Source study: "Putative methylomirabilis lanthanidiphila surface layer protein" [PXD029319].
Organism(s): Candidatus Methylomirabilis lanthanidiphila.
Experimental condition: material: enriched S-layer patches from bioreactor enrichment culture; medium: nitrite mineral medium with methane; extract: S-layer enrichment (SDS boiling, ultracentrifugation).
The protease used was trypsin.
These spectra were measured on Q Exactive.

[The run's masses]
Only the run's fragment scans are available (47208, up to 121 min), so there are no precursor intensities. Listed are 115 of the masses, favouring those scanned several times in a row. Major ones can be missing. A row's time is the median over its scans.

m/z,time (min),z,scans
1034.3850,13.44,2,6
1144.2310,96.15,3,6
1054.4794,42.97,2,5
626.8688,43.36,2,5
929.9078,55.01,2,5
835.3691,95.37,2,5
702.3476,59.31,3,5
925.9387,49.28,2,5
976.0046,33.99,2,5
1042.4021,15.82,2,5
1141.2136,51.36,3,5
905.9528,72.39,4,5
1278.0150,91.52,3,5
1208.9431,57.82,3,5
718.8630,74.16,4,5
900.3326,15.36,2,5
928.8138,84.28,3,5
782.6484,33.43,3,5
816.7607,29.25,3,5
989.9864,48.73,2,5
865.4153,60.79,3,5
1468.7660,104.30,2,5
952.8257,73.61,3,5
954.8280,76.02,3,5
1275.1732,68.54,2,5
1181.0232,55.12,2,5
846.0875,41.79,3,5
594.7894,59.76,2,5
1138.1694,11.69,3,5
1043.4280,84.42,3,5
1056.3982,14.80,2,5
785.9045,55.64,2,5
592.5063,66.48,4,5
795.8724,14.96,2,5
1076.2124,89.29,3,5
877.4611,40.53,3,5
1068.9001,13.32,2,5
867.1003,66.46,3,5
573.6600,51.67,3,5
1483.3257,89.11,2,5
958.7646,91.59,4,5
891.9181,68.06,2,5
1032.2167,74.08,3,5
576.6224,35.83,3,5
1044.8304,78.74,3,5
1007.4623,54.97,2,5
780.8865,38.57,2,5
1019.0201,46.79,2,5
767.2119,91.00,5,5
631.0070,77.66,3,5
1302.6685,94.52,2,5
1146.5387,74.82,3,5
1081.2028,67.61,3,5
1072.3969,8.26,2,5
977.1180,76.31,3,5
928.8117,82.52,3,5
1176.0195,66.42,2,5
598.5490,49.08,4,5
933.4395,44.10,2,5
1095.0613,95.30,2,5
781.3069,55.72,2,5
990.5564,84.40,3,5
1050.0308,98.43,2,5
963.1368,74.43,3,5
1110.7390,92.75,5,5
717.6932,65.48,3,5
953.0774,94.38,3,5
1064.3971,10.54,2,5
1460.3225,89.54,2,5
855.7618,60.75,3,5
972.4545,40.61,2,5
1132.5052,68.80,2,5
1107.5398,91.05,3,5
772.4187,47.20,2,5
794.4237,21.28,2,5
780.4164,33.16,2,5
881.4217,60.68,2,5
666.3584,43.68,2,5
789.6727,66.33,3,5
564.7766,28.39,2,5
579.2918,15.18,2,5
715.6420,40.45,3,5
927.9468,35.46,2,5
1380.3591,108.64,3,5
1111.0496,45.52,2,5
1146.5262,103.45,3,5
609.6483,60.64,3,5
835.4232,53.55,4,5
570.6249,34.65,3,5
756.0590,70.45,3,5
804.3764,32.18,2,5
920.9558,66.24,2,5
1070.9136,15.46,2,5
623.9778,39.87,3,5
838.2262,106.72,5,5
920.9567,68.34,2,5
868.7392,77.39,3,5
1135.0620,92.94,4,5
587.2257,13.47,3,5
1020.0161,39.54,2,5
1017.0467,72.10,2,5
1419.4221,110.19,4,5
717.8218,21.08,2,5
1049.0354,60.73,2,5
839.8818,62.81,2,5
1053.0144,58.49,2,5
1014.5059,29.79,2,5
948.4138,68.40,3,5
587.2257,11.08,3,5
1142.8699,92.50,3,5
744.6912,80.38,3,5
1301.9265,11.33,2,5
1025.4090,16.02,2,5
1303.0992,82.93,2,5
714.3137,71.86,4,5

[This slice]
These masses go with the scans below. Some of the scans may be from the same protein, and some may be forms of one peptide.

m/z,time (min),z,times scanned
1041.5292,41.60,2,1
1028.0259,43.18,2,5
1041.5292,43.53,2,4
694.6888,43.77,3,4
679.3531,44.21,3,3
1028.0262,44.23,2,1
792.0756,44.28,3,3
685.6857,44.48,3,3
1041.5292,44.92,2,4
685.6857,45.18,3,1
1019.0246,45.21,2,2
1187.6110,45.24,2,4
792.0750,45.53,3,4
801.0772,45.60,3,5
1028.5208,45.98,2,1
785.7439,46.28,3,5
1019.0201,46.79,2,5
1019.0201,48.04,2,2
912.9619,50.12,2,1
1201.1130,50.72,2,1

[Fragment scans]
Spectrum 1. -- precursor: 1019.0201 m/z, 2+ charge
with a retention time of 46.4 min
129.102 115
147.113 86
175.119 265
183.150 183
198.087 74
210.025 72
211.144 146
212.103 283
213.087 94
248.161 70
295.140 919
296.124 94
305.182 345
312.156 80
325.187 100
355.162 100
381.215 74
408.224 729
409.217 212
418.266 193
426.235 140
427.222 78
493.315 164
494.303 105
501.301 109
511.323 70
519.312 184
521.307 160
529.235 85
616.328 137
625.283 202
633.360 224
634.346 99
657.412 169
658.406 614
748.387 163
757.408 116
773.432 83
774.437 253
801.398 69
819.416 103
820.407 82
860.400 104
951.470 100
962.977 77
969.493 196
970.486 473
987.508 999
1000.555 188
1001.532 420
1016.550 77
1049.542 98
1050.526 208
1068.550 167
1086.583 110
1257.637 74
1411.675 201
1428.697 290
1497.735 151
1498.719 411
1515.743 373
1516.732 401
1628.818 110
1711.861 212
Leading candidate: LPNTLSGGGGN(-17.03)VPAADNTLGTK, 0.35 / something unlisted, 0.65
Protein: IPTL-CTERM protein sorting domain-containing protein (MELA_00855, A0A564ZIL9), if the peptide is right
Assignments:
129.102,y1-H2O
147.113,y1
183.150,a2
211.144,b2
212.103,int PN
248.161,y2
305.182,y3
325.187,b3
355.162,int PAAD
408.224,b4-H2O
418.266,y4
426.235,b4
501.301,y5-H2O
519.312,y5
521.307,b5-H2O
616.328,y6-NH3
633.360,y6
748.387,y7
801.398,y8-H2O
819.416,y8
951.470,b11
969.493,y10-H2O
970.486,y10-NH3
987.508,y10
1050.526,b12
1068.550,y11-H2O
1086.583,y11
1411.675,y16
1498.719,y17

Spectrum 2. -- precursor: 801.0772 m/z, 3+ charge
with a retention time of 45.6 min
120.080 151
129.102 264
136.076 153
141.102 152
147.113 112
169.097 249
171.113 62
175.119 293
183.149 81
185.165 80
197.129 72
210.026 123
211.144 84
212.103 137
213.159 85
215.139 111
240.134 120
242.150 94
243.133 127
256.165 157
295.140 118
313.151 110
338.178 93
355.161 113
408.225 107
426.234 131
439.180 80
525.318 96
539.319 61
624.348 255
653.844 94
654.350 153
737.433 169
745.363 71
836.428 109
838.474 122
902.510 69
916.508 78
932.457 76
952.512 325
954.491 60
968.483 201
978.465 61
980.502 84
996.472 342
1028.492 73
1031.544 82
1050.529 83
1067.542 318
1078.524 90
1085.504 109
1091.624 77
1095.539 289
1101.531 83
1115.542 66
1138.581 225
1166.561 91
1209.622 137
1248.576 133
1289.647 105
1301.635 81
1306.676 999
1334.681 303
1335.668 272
Leading candidate: no reliable match

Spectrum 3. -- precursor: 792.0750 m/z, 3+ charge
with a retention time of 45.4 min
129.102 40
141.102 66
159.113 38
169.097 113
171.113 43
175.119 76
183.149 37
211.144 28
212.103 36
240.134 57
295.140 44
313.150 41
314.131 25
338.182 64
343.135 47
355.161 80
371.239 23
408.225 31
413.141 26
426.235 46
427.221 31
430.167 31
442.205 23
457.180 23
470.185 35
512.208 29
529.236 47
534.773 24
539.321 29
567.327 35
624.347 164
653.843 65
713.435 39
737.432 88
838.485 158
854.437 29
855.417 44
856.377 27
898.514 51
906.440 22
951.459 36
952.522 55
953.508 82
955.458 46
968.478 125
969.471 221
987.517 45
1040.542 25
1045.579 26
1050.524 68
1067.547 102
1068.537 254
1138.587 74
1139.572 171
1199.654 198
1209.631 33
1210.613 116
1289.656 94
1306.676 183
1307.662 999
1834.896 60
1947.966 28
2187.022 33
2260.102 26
Leading candidate: LPNTLSGGGGNVPAADN(+0.98)TLGTKYR, 0.85 / LPNTLSGGGGN(+0.98)VPAADNTLGTKYR, 0.10
Protein: IPTL-CTERM protein sorting domain-containing protein (MELA_00855, A0A564ZIL9)
Assignments under the best match:
141.102,int PA-CO
169.097,int PA
171.113,int LG
175.119,y1
183.149,a2
211.144,b2
212.103,int PN
240.134,int PAA
295.140,int PNT-H2O
313.150,int PNT
338.182,y2
355.161,int PAAD
408.225,b4-H2O
426.235,b4
470.185,int PAADN(+0.98)
534.773,y9(2+)
539.321,b5
567.327,y4
624.347,y5
737.432,y6
838.485,y7
854.437,b10
951.459,b11-NH3
953.508,y8
968.478,b11
1050.524,b12-NH3
1067.547,b12
1068.537,y9
1139.572,y10
1210.613,y11
1289.656,b15-NH3
1306.676,b15
1307.662,y12

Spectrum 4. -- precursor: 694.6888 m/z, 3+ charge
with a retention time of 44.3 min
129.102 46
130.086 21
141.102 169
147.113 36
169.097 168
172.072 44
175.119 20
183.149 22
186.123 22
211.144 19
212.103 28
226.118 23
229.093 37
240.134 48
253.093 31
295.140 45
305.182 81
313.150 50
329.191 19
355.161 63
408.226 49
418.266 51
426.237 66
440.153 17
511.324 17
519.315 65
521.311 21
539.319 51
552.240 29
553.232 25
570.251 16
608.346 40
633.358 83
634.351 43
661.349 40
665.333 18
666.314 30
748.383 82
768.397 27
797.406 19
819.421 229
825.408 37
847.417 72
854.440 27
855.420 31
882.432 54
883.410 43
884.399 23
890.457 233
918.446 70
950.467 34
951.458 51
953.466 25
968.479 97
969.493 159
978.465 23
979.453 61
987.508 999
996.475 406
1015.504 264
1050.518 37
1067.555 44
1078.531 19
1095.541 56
Relative to scan 3, this peptide measures about 292.16 Da lighter. Recurring here: that scan's b2, b4 and b5.
Leading candidate: LPNTLS(+27.99)GGGGNVPAADNTLGTK, 0.70 / something unlisted, 0.30
Protein: IPTL-CTERM protein sorting domain-containing protein (MELA_00855, A0A564ZIL9), if the peptide is right
Assignments:
129.102,y1-H2O
130.086,y1-NH3
141.102,int PA-CO
147.113,y1
169.097,int PA
172.072,int GN
183.149,a2
211.144,b2
212.103,int PN
229.093,int GGN
240.134,int PAA
295.140,int PNT-H2O
305.182,y3
313.150,int PNT
355.161,int PAAD
408.226,b4-H2O
418.266,y4
426.237,b4
511.324,a5
519.315,y5
521.311,b5-H2O
539.319,b5
570.251,int PAADNT
633.358,y6
748.383,y7
819.421,y8
825.408,b9
854.440,a10
882.432,b10
890.457,y9
968.479,a11
969.493,y10-H2O
978.465,b11-H2O
979.453,b11-NH3
987.508,y10
996.475,b11
1067.555,a12
1095.541,b12

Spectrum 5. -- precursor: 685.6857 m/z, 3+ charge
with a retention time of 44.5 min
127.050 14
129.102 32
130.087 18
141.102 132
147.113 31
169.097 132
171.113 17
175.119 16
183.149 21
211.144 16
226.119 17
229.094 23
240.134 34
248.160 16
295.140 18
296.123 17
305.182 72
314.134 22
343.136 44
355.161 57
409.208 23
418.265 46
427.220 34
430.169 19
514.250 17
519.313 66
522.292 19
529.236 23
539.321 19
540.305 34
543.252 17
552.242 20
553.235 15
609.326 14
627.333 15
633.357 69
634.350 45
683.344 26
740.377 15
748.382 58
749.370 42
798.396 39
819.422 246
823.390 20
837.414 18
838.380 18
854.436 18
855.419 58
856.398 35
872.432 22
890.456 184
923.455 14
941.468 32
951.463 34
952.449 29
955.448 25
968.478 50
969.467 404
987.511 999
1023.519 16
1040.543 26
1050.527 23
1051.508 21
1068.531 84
Against scan 3, this peptide measures about 319.17 Da lighter. The peaks in common include scan 3's b2. Moved by the same mass: scan 3's y4 to 248.160 (y2 here), y5 to 305.182 (y3 here), y6 to 418.265 (y4 here), y7 to 519.313 (y5 here).
Leading candidate: LPN(+0.98)TLSGGGGNVPAADNTLGTK, 0.95
Protein: IPTL-CTERM protein sorting domain-containing protein (MELA_00855, A0A564ZIL9)
Assignments:
129.102,y1-H2O
130.087,y1-NH3
141.102,int PA-CO
147.113,y1
169.097,int PA
171.113,int LG
183.149,a2
211.144,b2
229.094,int GGN
240.134,int PAA
248.160,y2
296.123,int PN(+0.98)T-H2O
305.182,y3
314.134,int PN(+0.98)T
355.161,int PAAD
409.208,b4-H2O
418.265,y4
427.220,b4
514.250,int PN(+0.98)TLS
519.313,y5
522.292,b5-H2O
540.305,b5
609.326,b6-H2O
627.333,b6
633.357,y6
748.382,y7
749.370,y17-H2O(2+)
798.396,b9
819.422,y8
837.414,b10-H2O
855.419,b10
890.456,y9
941.468,a11
969.467,b11
987.511,y10
1040.543,a12
1050.527,b12-H2O
1051.508,b12-NH3
1068.531,b12

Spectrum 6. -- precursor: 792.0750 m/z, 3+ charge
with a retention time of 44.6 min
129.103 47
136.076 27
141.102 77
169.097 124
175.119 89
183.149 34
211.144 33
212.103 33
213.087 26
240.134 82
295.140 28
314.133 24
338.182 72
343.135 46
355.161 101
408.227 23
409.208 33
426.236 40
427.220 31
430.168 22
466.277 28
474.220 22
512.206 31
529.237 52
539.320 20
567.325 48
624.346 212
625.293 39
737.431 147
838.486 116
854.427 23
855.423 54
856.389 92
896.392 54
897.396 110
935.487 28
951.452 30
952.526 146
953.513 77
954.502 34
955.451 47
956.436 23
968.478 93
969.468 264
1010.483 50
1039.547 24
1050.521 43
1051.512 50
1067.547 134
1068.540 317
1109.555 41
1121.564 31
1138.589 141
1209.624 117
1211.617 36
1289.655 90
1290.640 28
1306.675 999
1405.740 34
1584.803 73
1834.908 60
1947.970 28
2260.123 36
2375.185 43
Leading candidate: LPNTLSGGGGNVPAADNTLGTKYR as its M+1 isotope, 0.65 / LPNTLSGGGGN(+0.98)VPAADNTLGTKYR, 0.15 / something unlisted, 0.20
Protein: IPTL-CTERM protein sorting domain-containing protein (MELA_00855, A0A564ZIL9)
Assignments under the best match:
136.076,imm. Y
141.102,int PA-CO
169.097,int PA
175.119,y1
183.149,a2
211.144,b2
212.103,int PN
240.134,int PAA
338.182,y2
355.161,int PAAD
408.227,b4-H2O
409.208,b4-NH3
426.236,b4
466.277,y3
539.320,b5
567.325,y4
624.346,y5
737.431,y6
838.486,y7
854.427,b10
855.423,b10 isotope
935.487,y8-NH3
951.452,b11-NH3
952.526,y8
968.478,b11
1039.547,a12
1050.521,b12-NH3
1067.547,b12
1121.564,y10-NH3
1138.589,y10
1209.624,y11
1289.655,b15-NH3
1306.675,b15
1405.740,y13
1834.908,y19
1947.970,y20
2260.123,y23

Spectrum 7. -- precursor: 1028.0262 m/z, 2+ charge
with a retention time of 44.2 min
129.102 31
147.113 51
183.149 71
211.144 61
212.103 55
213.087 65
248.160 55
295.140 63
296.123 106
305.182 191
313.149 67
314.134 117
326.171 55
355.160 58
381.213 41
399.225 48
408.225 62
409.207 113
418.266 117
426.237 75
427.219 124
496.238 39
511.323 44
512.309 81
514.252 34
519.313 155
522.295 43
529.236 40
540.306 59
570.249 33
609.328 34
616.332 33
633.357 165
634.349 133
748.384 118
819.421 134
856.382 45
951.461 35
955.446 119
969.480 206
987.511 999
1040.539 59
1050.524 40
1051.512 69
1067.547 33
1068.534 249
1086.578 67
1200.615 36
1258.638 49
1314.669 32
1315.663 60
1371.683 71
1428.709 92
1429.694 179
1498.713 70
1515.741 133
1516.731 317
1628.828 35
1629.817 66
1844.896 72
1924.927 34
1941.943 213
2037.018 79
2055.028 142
The same neutral mass as scan 5, in a different charge state and at about the same time. The peaks in common include scan 5's y2, y3, y4, y5, y6, y7, y8 and y10.
Leading candidate: LPN(+0.98)TLSGGGGNVPAADNTLGTK, 0.98
Protein: IPTL-CTERM protein sorting domain-containing protein (MELA_00855, A0A564ZIL9)
Assignments:
129.102,y1-H2O
147.113,y1
183.149,a2
211.144,b2
213.087,int PN(+0.98)
248.160,y2
296.123,int PN(+0.98)T-H2O
305.182,y3
314.134,int PN(+0.98)T
326.171,b3
355.160,int PAAD
399.225,a4
409.207,b4-H2O
418.266,y4
427.219,b4
512.309,a5
514.252,int PN(+0.98)TLS
519.313,y5
522.295,b5-H2O
540.306,b5
570.249,int PAADNT
609.328,b6-H2O
616.332,y6-NH3
633.357,y6
748.384,y7
819.421,y8
951.461,b11-H2O
987.511,y10
1040.539,a12
1050.524,b12-H2O
1051.512,b12-NH3
1068.534,b12
1086.578,y11
1200.615,y12
1314.669,y14
1371.683,y15
1428.709,y16
1498.713,y17-NH3
1515.741,y17
1628.828,y18
1844.896,y20
1924.927,y21-NH3
1941.943,y21
2055.028,precursor

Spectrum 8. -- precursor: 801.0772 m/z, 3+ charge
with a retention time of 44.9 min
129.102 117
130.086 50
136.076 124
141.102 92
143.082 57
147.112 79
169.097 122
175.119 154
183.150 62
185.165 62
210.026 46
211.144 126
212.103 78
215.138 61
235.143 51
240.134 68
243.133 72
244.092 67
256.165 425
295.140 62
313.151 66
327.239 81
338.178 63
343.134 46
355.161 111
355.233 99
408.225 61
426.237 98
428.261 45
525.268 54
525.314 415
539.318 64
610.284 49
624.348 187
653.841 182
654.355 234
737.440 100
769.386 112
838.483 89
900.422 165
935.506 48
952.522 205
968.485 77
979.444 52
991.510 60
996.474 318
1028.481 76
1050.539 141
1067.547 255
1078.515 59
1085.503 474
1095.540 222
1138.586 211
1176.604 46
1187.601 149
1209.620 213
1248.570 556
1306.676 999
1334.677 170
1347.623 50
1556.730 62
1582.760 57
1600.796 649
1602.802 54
Compared with scan 3, the neutral mass is about 27.01 Da heavier. The peaks in common include scan 3's b2, b4, b5, y1, y2, y5 and y7.
Leading candidate: LPNTLS(+27.99)GGGGNVPAADNTLGTKYR, 0.85 / something unlisted, 0.15
Protein: IPTL-CTERM protein sorting domain-containing protein (MELA_00855, A0A564ZIL9)
Assignments:
136.076,imm. Y
141.102,int PA-CO
143.082,int AA
169.097,int PA
175.119,y1
183.150,a2
211.144,b2
212.103,int PN
215.138,int TL
240.134,int PAA
295.140,int PNT-H2O
313.151,int PNT
338.178,y2
355.161,int PAAD
408.225,b4-H2O
426.237,b4
525.268,y9-H2O(2+)
539.318,b5
624.348,y5
653.841,y12(2+)
838.483,y7
952.522,y8
968.485,a11
979.444,b11-NH3
996.474,b11
1067.547,y9
1078.515,b12-NH3
1095.540,b12
1138.586,y10
1209.620,y11
1306.676,y12
1334.677,b15

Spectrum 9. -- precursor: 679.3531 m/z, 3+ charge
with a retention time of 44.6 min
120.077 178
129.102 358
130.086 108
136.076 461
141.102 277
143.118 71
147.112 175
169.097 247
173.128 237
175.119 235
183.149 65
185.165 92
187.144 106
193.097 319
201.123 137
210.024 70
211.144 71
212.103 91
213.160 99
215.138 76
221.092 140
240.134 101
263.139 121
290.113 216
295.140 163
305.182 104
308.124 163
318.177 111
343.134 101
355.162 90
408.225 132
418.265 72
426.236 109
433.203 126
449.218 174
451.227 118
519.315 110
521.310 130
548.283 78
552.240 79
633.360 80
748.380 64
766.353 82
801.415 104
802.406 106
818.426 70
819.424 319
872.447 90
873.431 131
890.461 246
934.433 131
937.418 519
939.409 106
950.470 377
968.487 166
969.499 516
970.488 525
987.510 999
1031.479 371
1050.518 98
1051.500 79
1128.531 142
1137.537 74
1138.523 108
Leading candidate: no confident match

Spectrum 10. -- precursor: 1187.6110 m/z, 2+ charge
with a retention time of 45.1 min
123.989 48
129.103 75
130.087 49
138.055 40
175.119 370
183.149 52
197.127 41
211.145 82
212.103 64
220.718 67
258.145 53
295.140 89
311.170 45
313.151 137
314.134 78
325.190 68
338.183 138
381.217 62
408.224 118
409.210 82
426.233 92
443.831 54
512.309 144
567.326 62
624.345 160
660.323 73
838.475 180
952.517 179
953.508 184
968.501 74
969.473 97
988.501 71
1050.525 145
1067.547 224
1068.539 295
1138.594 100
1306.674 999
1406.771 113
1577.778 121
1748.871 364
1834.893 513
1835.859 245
Same neutral mass as scan 3, at another charge and at about the same time. A modification may sit on another residue here, which would move the fragments between the two sites. Shared peaks include scan 3's b2, b4, y1, y2, y4, y5 and y7.
Leading candidate: LPNTLSGGGGN(+0.98)VPAADNTLGTKYR, 0.95
Protein: IPTL-CTERM protein sorting domain-containing protein (MELA_00855, A0A564ZIL9)
Assignments:
175.119,y1
183.149,a2
197.127,int VP
211.145,b2
212.103,int PN
258.145,int LSG
295.140,int PNT-H2O
313.151,int PNT
325.190,b3
338.183,y2
408.224,b4-H2O
409.210,b4-NH3
426.233,b4
567.326,y4
624.345,y5
838.475,y7
952.517,y8
969.473,b11
1050.525,b12-H2O
1067.547,y9
1068.539,b12
1138.594,y10
1306.674,y12
1577.778,y15
1748.871,y18
1835.859,y19

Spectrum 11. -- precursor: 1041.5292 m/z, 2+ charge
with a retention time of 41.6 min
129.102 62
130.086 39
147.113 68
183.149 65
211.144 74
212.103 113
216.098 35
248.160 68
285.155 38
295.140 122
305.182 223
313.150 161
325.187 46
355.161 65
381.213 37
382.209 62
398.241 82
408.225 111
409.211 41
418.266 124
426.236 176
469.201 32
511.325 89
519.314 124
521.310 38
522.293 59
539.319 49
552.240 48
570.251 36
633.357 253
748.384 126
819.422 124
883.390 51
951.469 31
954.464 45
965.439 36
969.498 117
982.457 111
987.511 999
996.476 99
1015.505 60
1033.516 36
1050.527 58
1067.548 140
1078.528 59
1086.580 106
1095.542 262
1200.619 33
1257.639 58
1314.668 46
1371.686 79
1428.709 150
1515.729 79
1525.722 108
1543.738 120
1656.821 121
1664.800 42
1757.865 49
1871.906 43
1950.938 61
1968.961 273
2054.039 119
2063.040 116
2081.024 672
Compared with scan 8, this peptide measures about 319.17 Da lighter. The peaks in common include scan 8's b2, b4, b5, b11 and b12. Shifted by that mass: that scan's y5 to 305.182 (y3 here), y7 to 519.314 (y5 here), y8 to 633.357 (y6 here), y9 to 748.384 (y7 here), y10 to 819.422 (y8 here).
Leading candidate: LPNTLS(+27.99)GGGGNVPAADNTLGTK, 0.90
Protein: IPTL-CTERM protein sorting domain-containing protein (MELA_00855, A0A564ZIL9)
Assignments:
129.102,y1-H2O
130.086,y1-NH3
147.113,y1
183.149,a2
211.144,b2
212.103,int PN
216.098,int NT
248.160,y2
295.140,int PNT-H2O
305.182,y3
313.150,int PNT
325.187,b3
355.161,int PAAD
382.209,int NVPA
398.241,a4
408.225,b4-H2O
409.211,b4-NH3
418.266,y4
426.236,b4
469.201,int PAADN
511.325,a5
519.314,y5
521.310,b5-H2O
522.293,b5-NH3
539.319,b5
570.251,int PAADNT
633.357,y6
748.384,y7
819.422,y8
969.498,y10-H2O
987.511,y10
996.476,b11
1067.548,a12
1086.580,y11
1095.542,b12
1200.619,y12
1257.639,y13
1314.668,y14
1371.686,y15
1428.709,y16
1525.722,y17-H2O
1543.738,y17
1656.821,y18
1664.800,b18
1757.865,y19
1871.906,y20
1950.938,y21-H2O
1968.961,y21

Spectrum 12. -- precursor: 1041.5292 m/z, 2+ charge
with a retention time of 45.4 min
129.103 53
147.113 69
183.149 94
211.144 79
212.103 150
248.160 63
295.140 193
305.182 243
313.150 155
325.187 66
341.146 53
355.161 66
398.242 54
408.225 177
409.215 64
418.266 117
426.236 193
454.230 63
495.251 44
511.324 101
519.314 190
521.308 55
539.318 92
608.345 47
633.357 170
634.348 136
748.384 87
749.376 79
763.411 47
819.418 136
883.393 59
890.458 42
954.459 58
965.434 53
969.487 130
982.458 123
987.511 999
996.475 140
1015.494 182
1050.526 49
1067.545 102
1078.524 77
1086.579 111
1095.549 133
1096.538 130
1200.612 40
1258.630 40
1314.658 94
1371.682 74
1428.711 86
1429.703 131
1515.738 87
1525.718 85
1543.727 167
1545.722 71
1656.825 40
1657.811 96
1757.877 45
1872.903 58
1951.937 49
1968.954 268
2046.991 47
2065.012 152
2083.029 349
Same precursor as scan 11, but 4 min later. Shared peaks include that scan's y12, y14, y15, y16, y17, y18, y19 and y21.
Leading candidate: LPNTLS(+27.99)GGGGNVPAADNTLGTK, 0.90
Protein: IPTL-CTERM protein sorting domain-containing protein (MELA_00855, A0A564ZIL9)
Assignments:
129.103,y1-H2O
147.113,y1
183.149,a2
211.144,b2
212.103,int PN
248.160,y2
295.140,int PNT-H2O
305.182,y3
313.150,int PNT
325.187,b3
355.161,int PAAD
398.242,a4
408.225,b4-H2O
418.266,y4
426.236,b4
511.324,a5
519.314,y5
521.308,b5-H2O
539.318,b5
633.357,y6
748.384,y7
819.418,y8
890.458,y9
987.511,y10
996.475,b11
1067.545,a12
1078.524,b12-NH3
1086.579,y11
1095.549,b12
1200.612,y12
1314.658,y14
1371.682,y15
1428.711,y16
1429.703,y16 isotope
1525.718,y17-H2O
1543.727,y17
1545.722,b17-H2O
1656.825,y18
1757.877,y19
1951.937,y21-NH3
1968.954,y21

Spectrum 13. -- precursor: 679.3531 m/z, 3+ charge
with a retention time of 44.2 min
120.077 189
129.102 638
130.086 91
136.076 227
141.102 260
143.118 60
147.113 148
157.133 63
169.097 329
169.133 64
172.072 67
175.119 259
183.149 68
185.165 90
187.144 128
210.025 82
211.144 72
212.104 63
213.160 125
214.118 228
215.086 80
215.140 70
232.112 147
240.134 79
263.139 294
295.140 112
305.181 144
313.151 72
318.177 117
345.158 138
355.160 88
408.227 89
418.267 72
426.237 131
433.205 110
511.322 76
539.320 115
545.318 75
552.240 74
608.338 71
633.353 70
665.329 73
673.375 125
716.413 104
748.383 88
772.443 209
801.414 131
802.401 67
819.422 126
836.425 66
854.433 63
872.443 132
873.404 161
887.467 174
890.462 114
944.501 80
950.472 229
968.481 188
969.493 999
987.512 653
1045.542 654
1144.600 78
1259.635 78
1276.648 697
Leading candidate: unassigned

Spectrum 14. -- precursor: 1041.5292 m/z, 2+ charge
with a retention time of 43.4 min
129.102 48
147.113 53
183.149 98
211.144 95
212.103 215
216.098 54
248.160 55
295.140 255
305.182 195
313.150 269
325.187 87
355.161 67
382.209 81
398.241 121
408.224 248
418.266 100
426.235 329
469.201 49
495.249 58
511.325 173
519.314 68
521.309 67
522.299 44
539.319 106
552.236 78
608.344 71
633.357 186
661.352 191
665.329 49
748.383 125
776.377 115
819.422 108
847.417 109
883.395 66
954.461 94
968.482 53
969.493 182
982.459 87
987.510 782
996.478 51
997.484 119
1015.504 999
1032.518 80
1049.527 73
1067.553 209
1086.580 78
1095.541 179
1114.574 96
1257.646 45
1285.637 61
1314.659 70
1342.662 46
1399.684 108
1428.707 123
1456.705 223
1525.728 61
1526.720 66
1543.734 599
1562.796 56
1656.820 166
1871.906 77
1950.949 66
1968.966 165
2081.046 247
Leading candidate: no reliable match

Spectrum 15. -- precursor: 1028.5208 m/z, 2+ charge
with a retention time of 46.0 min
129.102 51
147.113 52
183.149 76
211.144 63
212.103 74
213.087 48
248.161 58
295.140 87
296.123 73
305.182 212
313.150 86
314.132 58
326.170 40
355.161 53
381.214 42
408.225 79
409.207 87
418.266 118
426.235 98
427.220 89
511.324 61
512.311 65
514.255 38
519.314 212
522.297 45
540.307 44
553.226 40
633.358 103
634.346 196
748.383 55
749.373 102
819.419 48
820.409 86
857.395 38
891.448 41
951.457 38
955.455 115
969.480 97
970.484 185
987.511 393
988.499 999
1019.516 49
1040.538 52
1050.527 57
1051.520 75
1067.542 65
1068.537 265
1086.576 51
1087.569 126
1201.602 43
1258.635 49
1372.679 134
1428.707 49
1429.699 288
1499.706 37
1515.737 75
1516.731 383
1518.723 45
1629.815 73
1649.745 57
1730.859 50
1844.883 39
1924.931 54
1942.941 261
Compared with scan 7, this peptide measures about 0.99 Da heavier. Recurring here: scan 7's b4, b5, b12, y1, y2, y3, y4 and y5. Shifted by that mass: that scan's y6 to 634.346, y7 to 749.373, y8 to 820.409, y10 to 988.499, y11 to 1087.569.
Leading candidate: LPN(+0.98)TLSGGGGNVPAADN(+0.98)TLGTK, 0.99
Protein: IPTL-CTERM protein sorting domain-containing protein (MELA_00855, A0A564ZIL9)
Assignments:
129.102,y1-H2O
147.113,y1
183.149,a2
211.144,b2
213.087,int PN(+0.98)
248.161,y2
305.182,y3
326.170,b3
355.161,int PAAD
409.207,b4-H2O
418.266,y4
427.220,b4
512.311,a5
514.255,int PN(+0.98)TLS
519.314,y5
522.297,b5-H2O
540.307,b5
634.346,y6
749.373,y7
820.409,y8
891.448,y9
951.457,b11-H2O
969.480,b11
970.484,y10-H2O
988.499,y10
1019.516,precursor-H2O(2+)
1040.538,a12
1050.527,b12-H2O
1051.520,b12-NH3
1068.537,b12
1087.569,y11
1201.602,y12
1258.635,y13
1372.679,y15
1429.699,y16
1499.706,y17-NH3
1516.731,y17
1629.815,y18
1730.859,y19
1924.931,y21-H2O
1942.941,y21

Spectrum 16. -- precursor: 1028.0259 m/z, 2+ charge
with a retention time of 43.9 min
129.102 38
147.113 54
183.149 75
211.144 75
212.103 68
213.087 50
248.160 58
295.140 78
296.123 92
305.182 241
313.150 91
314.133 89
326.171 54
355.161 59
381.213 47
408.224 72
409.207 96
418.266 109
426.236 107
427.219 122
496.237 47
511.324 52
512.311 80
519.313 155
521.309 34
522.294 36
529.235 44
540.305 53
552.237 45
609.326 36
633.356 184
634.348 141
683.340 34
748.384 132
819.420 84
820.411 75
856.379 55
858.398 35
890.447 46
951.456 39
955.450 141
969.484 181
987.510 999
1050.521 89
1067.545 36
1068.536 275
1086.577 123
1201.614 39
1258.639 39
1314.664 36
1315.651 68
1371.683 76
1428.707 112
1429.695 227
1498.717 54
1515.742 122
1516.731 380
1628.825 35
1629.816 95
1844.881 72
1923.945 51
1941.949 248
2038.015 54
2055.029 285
The same precursor as scan 7 and at about the same time. Shared peaks include scan 7's y11, y14, y15, y16, y17, y18, y20 and y21.
Leading candidate: LPN(+0.98)TLSGGGGNVPAADNTLGTK, 0.90 / LPNTLSGGGGN(+0.98)VPAADNTLGTK, 0.05
Protein: IPTL-CTERM protein sorting domain-containing protein (MELA_00855, A0A564ZIL9)
Assignments under the best match:
129.102,y1-H2O
147.113,y1
183.149,a2
211.144,b2
213.087,int PN(+0.98)
248.160,y2
296.123,int PN(+0.98)T-H2O
305.182,y3
314.133,int PN(+0.98)T
326.171,b3
355.161,int PAAD
409.207,b4-H2O
418.266,y4
427.219,b4
512.311,a5
519.313,y5
522.294,b5-H2O
540.305,b5
609.326,b6-H2O
633.356,y6
748.384,y7
819.420,y8
951.456,b11-H2O
987.510,y10
1050.521,b12-H2O
1068.536,b12
1086.577,y11
1314.664,y14
1371.683,y15
1428.707,y16
1498.717,y17-NH3
1515.742,y17
1628.825,y18
1844.881,y20
1923.945,y21-H2O
1941.949,y21
2055.029,precursor

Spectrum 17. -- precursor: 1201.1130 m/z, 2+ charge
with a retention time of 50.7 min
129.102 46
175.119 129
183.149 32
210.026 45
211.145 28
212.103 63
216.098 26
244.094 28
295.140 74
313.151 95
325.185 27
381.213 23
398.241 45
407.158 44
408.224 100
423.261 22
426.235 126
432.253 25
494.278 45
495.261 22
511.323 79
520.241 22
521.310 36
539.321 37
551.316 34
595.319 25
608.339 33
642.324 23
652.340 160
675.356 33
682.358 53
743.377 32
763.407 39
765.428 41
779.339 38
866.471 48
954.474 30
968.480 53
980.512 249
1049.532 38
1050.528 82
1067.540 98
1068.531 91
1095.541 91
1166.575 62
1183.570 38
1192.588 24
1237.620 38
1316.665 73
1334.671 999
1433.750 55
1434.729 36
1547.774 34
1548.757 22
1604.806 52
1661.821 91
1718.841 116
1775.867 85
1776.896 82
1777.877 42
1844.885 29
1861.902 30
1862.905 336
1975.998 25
Same neutral mass as scan 8, in a different charge state, but 6 min later. A modification may sit on another residue here, which would move the fragments between the two sites. The peaks in common include scan 8's b2, b4, b5 and y1.
Leading candidate: LPNTLSGGGGNVPAADNTLGTK(+27.99)YR, 0.90
Protein: IPTL-CTERM protein sorting domain-containing protein (MELA_00855, A0A564ZIL9)
Assignments:
175.119,y1
183.149,a2
211.145,b2
212.103,int PN
216.098,int NT
295.140,int PNT-H2O
313.151,int PNT
325.185,b3
398.241,a4
408.224,b4-H2O
426.235,b4
494.278,y3
511.323,a5
521.310,b5-H2O
539.321,b5
595.319,y4
608.339,b6-H2O
652.340,y5
765.428,y6
866.471,y7
968.480,b11
980.512,y8
1049.532,b12-H2O
1050.528,b12-NH3
1067.540,b12
1095.541,y9
1166.575,y10
1192.588,precursor-NH3(2+)
1237.620,y11
1316.665,y12-H2O
1334.671,y12
1433.750,y13
1547.774,y14
1604.806,y15
1661.821,y16
1718.841,y17
1775.867,y18
1844.885,y19-H2O
1862.905,y19
1975.998,y20

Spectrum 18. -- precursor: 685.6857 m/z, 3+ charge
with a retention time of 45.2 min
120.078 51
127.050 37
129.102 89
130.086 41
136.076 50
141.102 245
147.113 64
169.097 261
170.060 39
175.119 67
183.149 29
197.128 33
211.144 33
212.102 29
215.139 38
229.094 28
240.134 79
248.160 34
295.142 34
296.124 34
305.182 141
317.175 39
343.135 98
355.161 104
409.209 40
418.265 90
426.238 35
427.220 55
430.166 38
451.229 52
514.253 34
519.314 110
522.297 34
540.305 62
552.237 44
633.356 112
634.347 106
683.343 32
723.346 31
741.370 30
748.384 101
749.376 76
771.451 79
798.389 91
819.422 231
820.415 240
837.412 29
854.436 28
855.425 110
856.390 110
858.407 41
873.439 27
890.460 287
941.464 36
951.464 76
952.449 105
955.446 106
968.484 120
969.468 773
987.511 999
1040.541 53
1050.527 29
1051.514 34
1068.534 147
Same precursor as scan 5. Shared peaks include scan 5's y3, y4, y5, y6, y7, y8, y9 and y10.
Leading candidate: LPN(+0.98)TLSGGGGNVPAADNTLGTK, 0.95
Protein: IPTL-CTERM protein sorting domain-containing protein (MELA_00855, A0A564ZIL9)
Assignments:
129.102,y1-H2O
130.086,y1-NH3
141.102,int PA-CO
147.113,y1
169.097,int PA
183.149,a2
197.128,int VP
211.144,b2
215.139,int TL
229.094,int GGN
240.134,int PAA
248.160,y2
305.182,y3
355.161,int PAAD
409.209,b4-H2O
418.265,y4
427.220,b4
514.253,int PN(+0.98)TLS
519.314,y5
522.297,b5-H2O
540.305,b5
633.356,y6
741.370,b8
748.384,y7
749.376,y17-H2O(2+)
819.422,y8
837.412,b10-H2O
855.425,b10
873.439,y9-NH3
890.460,y9
941.464,a11
951.464,b11-H2O
969.468,b11
987.511,y10
1040.541,a12
1050.527,b12-H2O
1051.514,b12-NH3
1068.534,b12

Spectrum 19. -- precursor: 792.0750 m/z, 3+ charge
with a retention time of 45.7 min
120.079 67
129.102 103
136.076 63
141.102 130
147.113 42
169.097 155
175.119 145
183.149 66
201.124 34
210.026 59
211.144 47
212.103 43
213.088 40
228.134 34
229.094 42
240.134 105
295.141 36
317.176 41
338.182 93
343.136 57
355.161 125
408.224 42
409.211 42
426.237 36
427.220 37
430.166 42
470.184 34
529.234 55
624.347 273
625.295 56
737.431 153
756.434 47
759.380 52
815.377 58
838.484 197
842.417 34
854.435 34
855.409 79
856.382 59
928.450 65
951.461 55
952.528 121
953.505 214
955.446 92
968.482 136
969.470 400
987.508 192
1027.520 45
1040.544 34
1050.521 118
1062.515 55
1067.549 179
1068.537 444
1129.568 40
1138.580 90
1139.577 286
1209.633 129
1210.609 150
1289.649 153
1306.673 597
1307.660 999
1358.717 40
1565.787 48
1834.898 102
The same precursor as scan 3 and at about the same time. The peaks in common include that scan's y5, y6, y7, y8, y9, y10, y11 and y12.
Leading candidate: LPNTLSGGGGNVPAADN(+0.98)TLGTKYR, 0.90 / LPNTLSGGGGNVPAADNTLGTKYR as its M+1 isotope, 0.05
Protein: IPTL-CTERM protein sorting domain-containing protein (MELA_00855, A0A564ZIL9)
Assignments under the best match:
136.076,imm. Y
141.102,int PA-CO
169.097,int PA
175.119,y1
183.149,a2
201.124,int LS
211.144,b2
212.103,int PN
229.094,int GGN
240.134,int PAA
338.182,y2
355.161,int PAAD
408.224,b4-H2O
409.211,b4-NH3
426.237,b4
624.347,y5
737.431,y6
838.484,y7
854.435,b10
951.461,b11-NH3
953.505,y8
968.482,b11
1050.521,b12-NH3
1067.549,b12
1068.537,y9
1139.577,y10
1210.609,y11
1289.649,b15-NH3
1306.673,b15
1307.660,y12

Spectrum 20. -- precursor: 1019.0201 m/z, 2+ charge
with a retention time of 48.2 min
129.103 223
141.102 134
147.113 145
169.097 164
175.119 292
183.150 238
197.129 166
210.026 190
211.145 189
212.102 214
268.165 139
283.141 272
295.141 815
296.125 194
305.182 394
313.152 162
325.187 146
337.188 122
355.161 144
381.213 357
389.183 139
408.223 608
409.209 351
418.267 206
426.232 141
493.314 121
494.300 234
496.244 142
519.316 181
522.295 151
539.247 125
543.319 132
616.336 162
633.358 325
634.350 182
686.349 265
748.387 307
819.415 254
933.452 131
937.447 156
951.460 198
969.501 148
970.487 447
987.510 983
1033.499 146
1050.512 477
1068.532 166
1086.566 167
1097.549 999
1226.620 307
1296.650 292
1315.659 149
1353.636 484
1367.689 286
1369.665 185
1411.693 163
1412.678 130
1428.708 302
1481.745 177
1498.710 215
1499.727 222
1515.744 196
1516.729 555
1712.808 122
Leading candidate: no peptide assigned

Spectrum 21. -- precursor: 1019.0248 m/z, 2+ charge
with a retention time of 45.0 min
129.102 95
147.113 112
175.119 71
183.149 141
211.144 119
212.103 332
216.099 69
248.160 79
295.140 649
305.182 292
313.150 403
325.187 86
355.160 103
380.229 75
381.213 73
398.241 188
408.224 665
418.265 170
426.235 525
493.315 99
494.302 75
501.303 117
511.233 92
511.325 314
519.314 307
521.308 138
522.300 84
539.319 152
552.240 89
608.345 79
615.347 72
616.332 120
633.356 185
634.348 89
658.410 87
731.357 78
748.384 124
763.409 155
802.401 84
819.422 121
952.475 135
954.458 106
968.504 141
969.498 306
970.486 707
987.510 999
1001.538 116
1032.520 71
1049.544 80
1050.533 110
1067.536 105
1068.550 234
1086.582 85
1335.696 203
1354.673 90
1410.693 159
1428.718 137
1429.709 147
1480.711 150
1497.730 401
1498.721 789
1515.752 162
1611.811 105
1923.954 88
Leading candidate: no reliable match

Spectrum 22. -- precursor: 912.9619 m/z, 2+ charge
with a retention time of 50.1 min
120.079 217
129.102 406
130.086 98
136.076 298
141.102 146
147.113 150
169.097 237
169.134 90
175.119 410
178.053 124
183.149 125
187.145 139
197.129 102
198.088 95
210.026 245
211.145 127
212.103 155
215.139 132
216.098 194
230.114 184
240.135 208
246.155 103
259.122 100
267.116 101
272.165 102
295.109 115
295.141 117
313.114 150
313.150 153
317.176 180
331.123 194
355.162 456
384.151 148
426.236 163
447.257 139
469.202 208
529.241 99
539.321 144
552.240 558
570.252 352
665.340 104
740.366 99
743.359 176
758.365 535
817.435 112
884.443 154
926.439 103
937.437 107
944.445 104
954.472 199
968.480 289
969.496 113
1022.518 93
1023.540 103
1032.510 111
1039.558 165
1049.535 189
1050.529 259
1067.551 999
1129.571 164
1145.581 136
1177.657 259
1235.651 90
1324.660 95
Relative to scan 11, the neutral mass is about 257.13 Da lighter. Shared peaks include scan 11's b2, b4 and b5.
Leading candidate: LPNTLSGGGGNVPAADNTLG, 0.90
Protein: IPTL-CTERM protein sorting domain-containing protein (MELA_00855, A0A564ZIL9)
Assignments:
183.149,a2
211.145,b2
240.135,int PAA
272.165,y3-H2O
295.141,int PNT-H2O
313.114,int DNT-H2O
313.150,int PNT
331.123,int DNT
355.162,int PAAD
426.236,b4
469.202,int PAADN
539.321,b5
570.252,int PAADNT
740.366,y8-H2O
758.365,y8
968.480,b11
1039.558,a12
1049.535,b12-H2O
1050.529,b12-NH3
1067.551,b12
1235.651,b14

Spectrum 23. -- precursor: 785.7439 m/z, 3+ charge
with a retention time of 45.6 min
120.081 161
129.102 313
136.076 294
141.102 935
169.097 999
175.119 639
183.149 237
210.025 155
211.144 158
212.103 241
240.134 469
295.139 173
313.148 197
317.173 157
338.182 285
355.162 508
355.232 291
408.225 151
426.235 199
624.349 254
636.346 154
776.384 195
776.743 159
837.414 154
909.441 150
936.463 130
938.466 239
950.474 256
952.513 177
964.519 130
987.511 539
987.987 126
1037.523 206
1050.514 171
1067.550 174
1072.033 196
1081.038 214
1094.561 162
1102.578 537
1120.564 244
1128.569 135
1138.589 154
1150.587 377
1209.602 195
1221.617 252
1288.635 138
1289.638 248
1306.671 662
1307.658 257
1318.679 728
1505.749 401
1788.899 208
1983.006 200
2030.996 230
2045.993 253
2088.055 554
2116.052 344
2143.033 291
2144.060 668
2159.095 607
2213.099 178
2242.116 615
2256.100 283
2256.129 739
Relative to scan 3, the neutral mass is about 18.99 Da lighter. The peaks in common include scan 3's b2, b4, y1, y2 and y5.
Leading candidate: LPNTLS(-18.01)GGGGNVPAADNTLGTKYR, 0.75 / something unlisted, 0.25
Protein: IPTL-CTERM protein sorting domain-containing protein (MELA_00855, A0A564ZIL9), if the peptide is right
Assignments:
136.076,imm. Y
175.119,y1
183.149,a2
211.144,b2
240.134,int LS(-18.01)G
295.139,int PNT-H2O
313.148,int PNT
338.182,y2
355.162,int PAAD
408.225,b4-H2O
426.235,b4
624.349,y5
837.414,y17-NH3(2+)
950.474,b11
952.513,y8
1050.514,y9-NH3
1067.550,y9
1120.564,y10-H2O
1128.569,b13-H2O
1138.589,y10
1209.602,y11
1289.638,y12-NH3
1306.671,y12
1788.899,b20
2030.996,y21
2242.116,y23

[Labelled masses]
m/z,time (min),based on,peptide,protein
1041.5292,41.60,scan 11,LPNTLS(+27.99)GGGGNVPAADNTLGTK,IPTL-CTERM protein sorting domain-containing protein (A0A564ZIL9)
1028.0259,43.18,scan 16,LPN(+0.98)TLSGGGGNVPAADNTLGTK (site uncertain),IPTL-CTERM protein sorting domain-containing protein (A0A564ZIL9)
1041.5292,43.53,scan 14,no label,-
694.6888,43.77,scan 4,LPNTLS(+27.99)GGGGNVPAADNTLGTK (uncertain),"IPTL-CTERM protein sorting domain-containing protein (A0A564ZIL9), if the peptide is right"
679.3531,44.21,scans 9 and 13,no label,-
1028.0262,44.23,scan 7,LPN(+0.98)TLSGGGGNVPAADNTLGTK,IPTL-CTERM protein sorting domain-containing protein (A0A564ZIL9)
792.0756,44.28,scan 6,LPNTLSGGGGNVPAADNTLGTKYR as its M+1 isotope (modification uncertain),IPTL-CTERM protein sorting domain-containing protein (A0A564ZIL9)
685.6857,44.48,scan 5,LPN(+0.98)TLSGGGGNVPAADNTLGTK,IPTL-CTERM protein sorting domain-containing protein (A0A564ZIL9)
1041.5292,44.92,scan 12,LPNTLS(+27.99)GGGGNVPAADNTLGTK,IPTL-CTERM protein sorting domain-containing protein (A0A564ZIL9)
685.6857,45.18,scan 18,LPN(+0.98)TLSGGGGNVPAADNTLGTK,IPTL-CTERM protein sorting domain-containing protein (A0A564ZIL9)
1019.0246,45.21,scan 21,no label,-
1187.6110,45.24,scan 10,LPNTLSGGGGN(+0.98)VPAADNTLGTKYR,IPTL-CTERM protein sorting domain-containing protein (A0A564ZIL9)
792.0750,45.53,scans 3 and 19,LPNTLSGGGGNVPAADN(+0.98)TLGTKYR (modification uncertain),IPTL-CTERM protein sorting domain-containing protein (A0A564ZIL9)
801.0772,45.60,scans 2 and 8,LPNTLS(+27.99)GGGGNVPAADNTLGTKYR,IPTL-CTERM protein sorting domain-containing protein (A0A564ZIL9)
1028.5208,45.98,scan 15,LPN(+0.98)TLSGGGGNVPAADN(+0.98)TLGTK,IPTL-CTERM protein sorting domain-containing protein (A0A564ZIL9)
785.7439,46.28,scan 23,LPNTLS(-18.01)GGGGNVPAADNTLGTKYR (uncertain),"IPTL-CTERM protein sorting domain-containing protein (A0A564ZIL9), if the peptide is right"
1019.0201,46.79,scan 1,LPNTLSGGGGN(-17.03)VPAADNTLGTK (only a guess),"IPTL-CTERM protein sorting domain-containing protein (A0A564ZIL9), if the peptide is right"
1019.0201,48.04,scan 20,no label,-
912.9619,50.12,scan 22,LPNTLSGGGGNVPAADNTLG,IPTL-CTERM protein sorting domain-containing protein (A0A564ZIL9)
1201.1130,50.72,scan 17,LPNTLSGGGGNVPAADNTLGTK(+27.99)YR,IPTL-CTERM protein sorting domain-containing protein (A0A564ZIL9)

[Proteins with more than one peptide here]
- Scans 3, 5, 6, 7, 8, 10, 11, 12, 15, 16, 17, 18, 19 and 22: 3 peptides of IPTL-CTERM protein sorting domain-containing protein (MELA_00855, A0A564ZIL9). These scans cover residues 150-173 of its 316 residues. Scans 1, 4 and 23 may belong here too.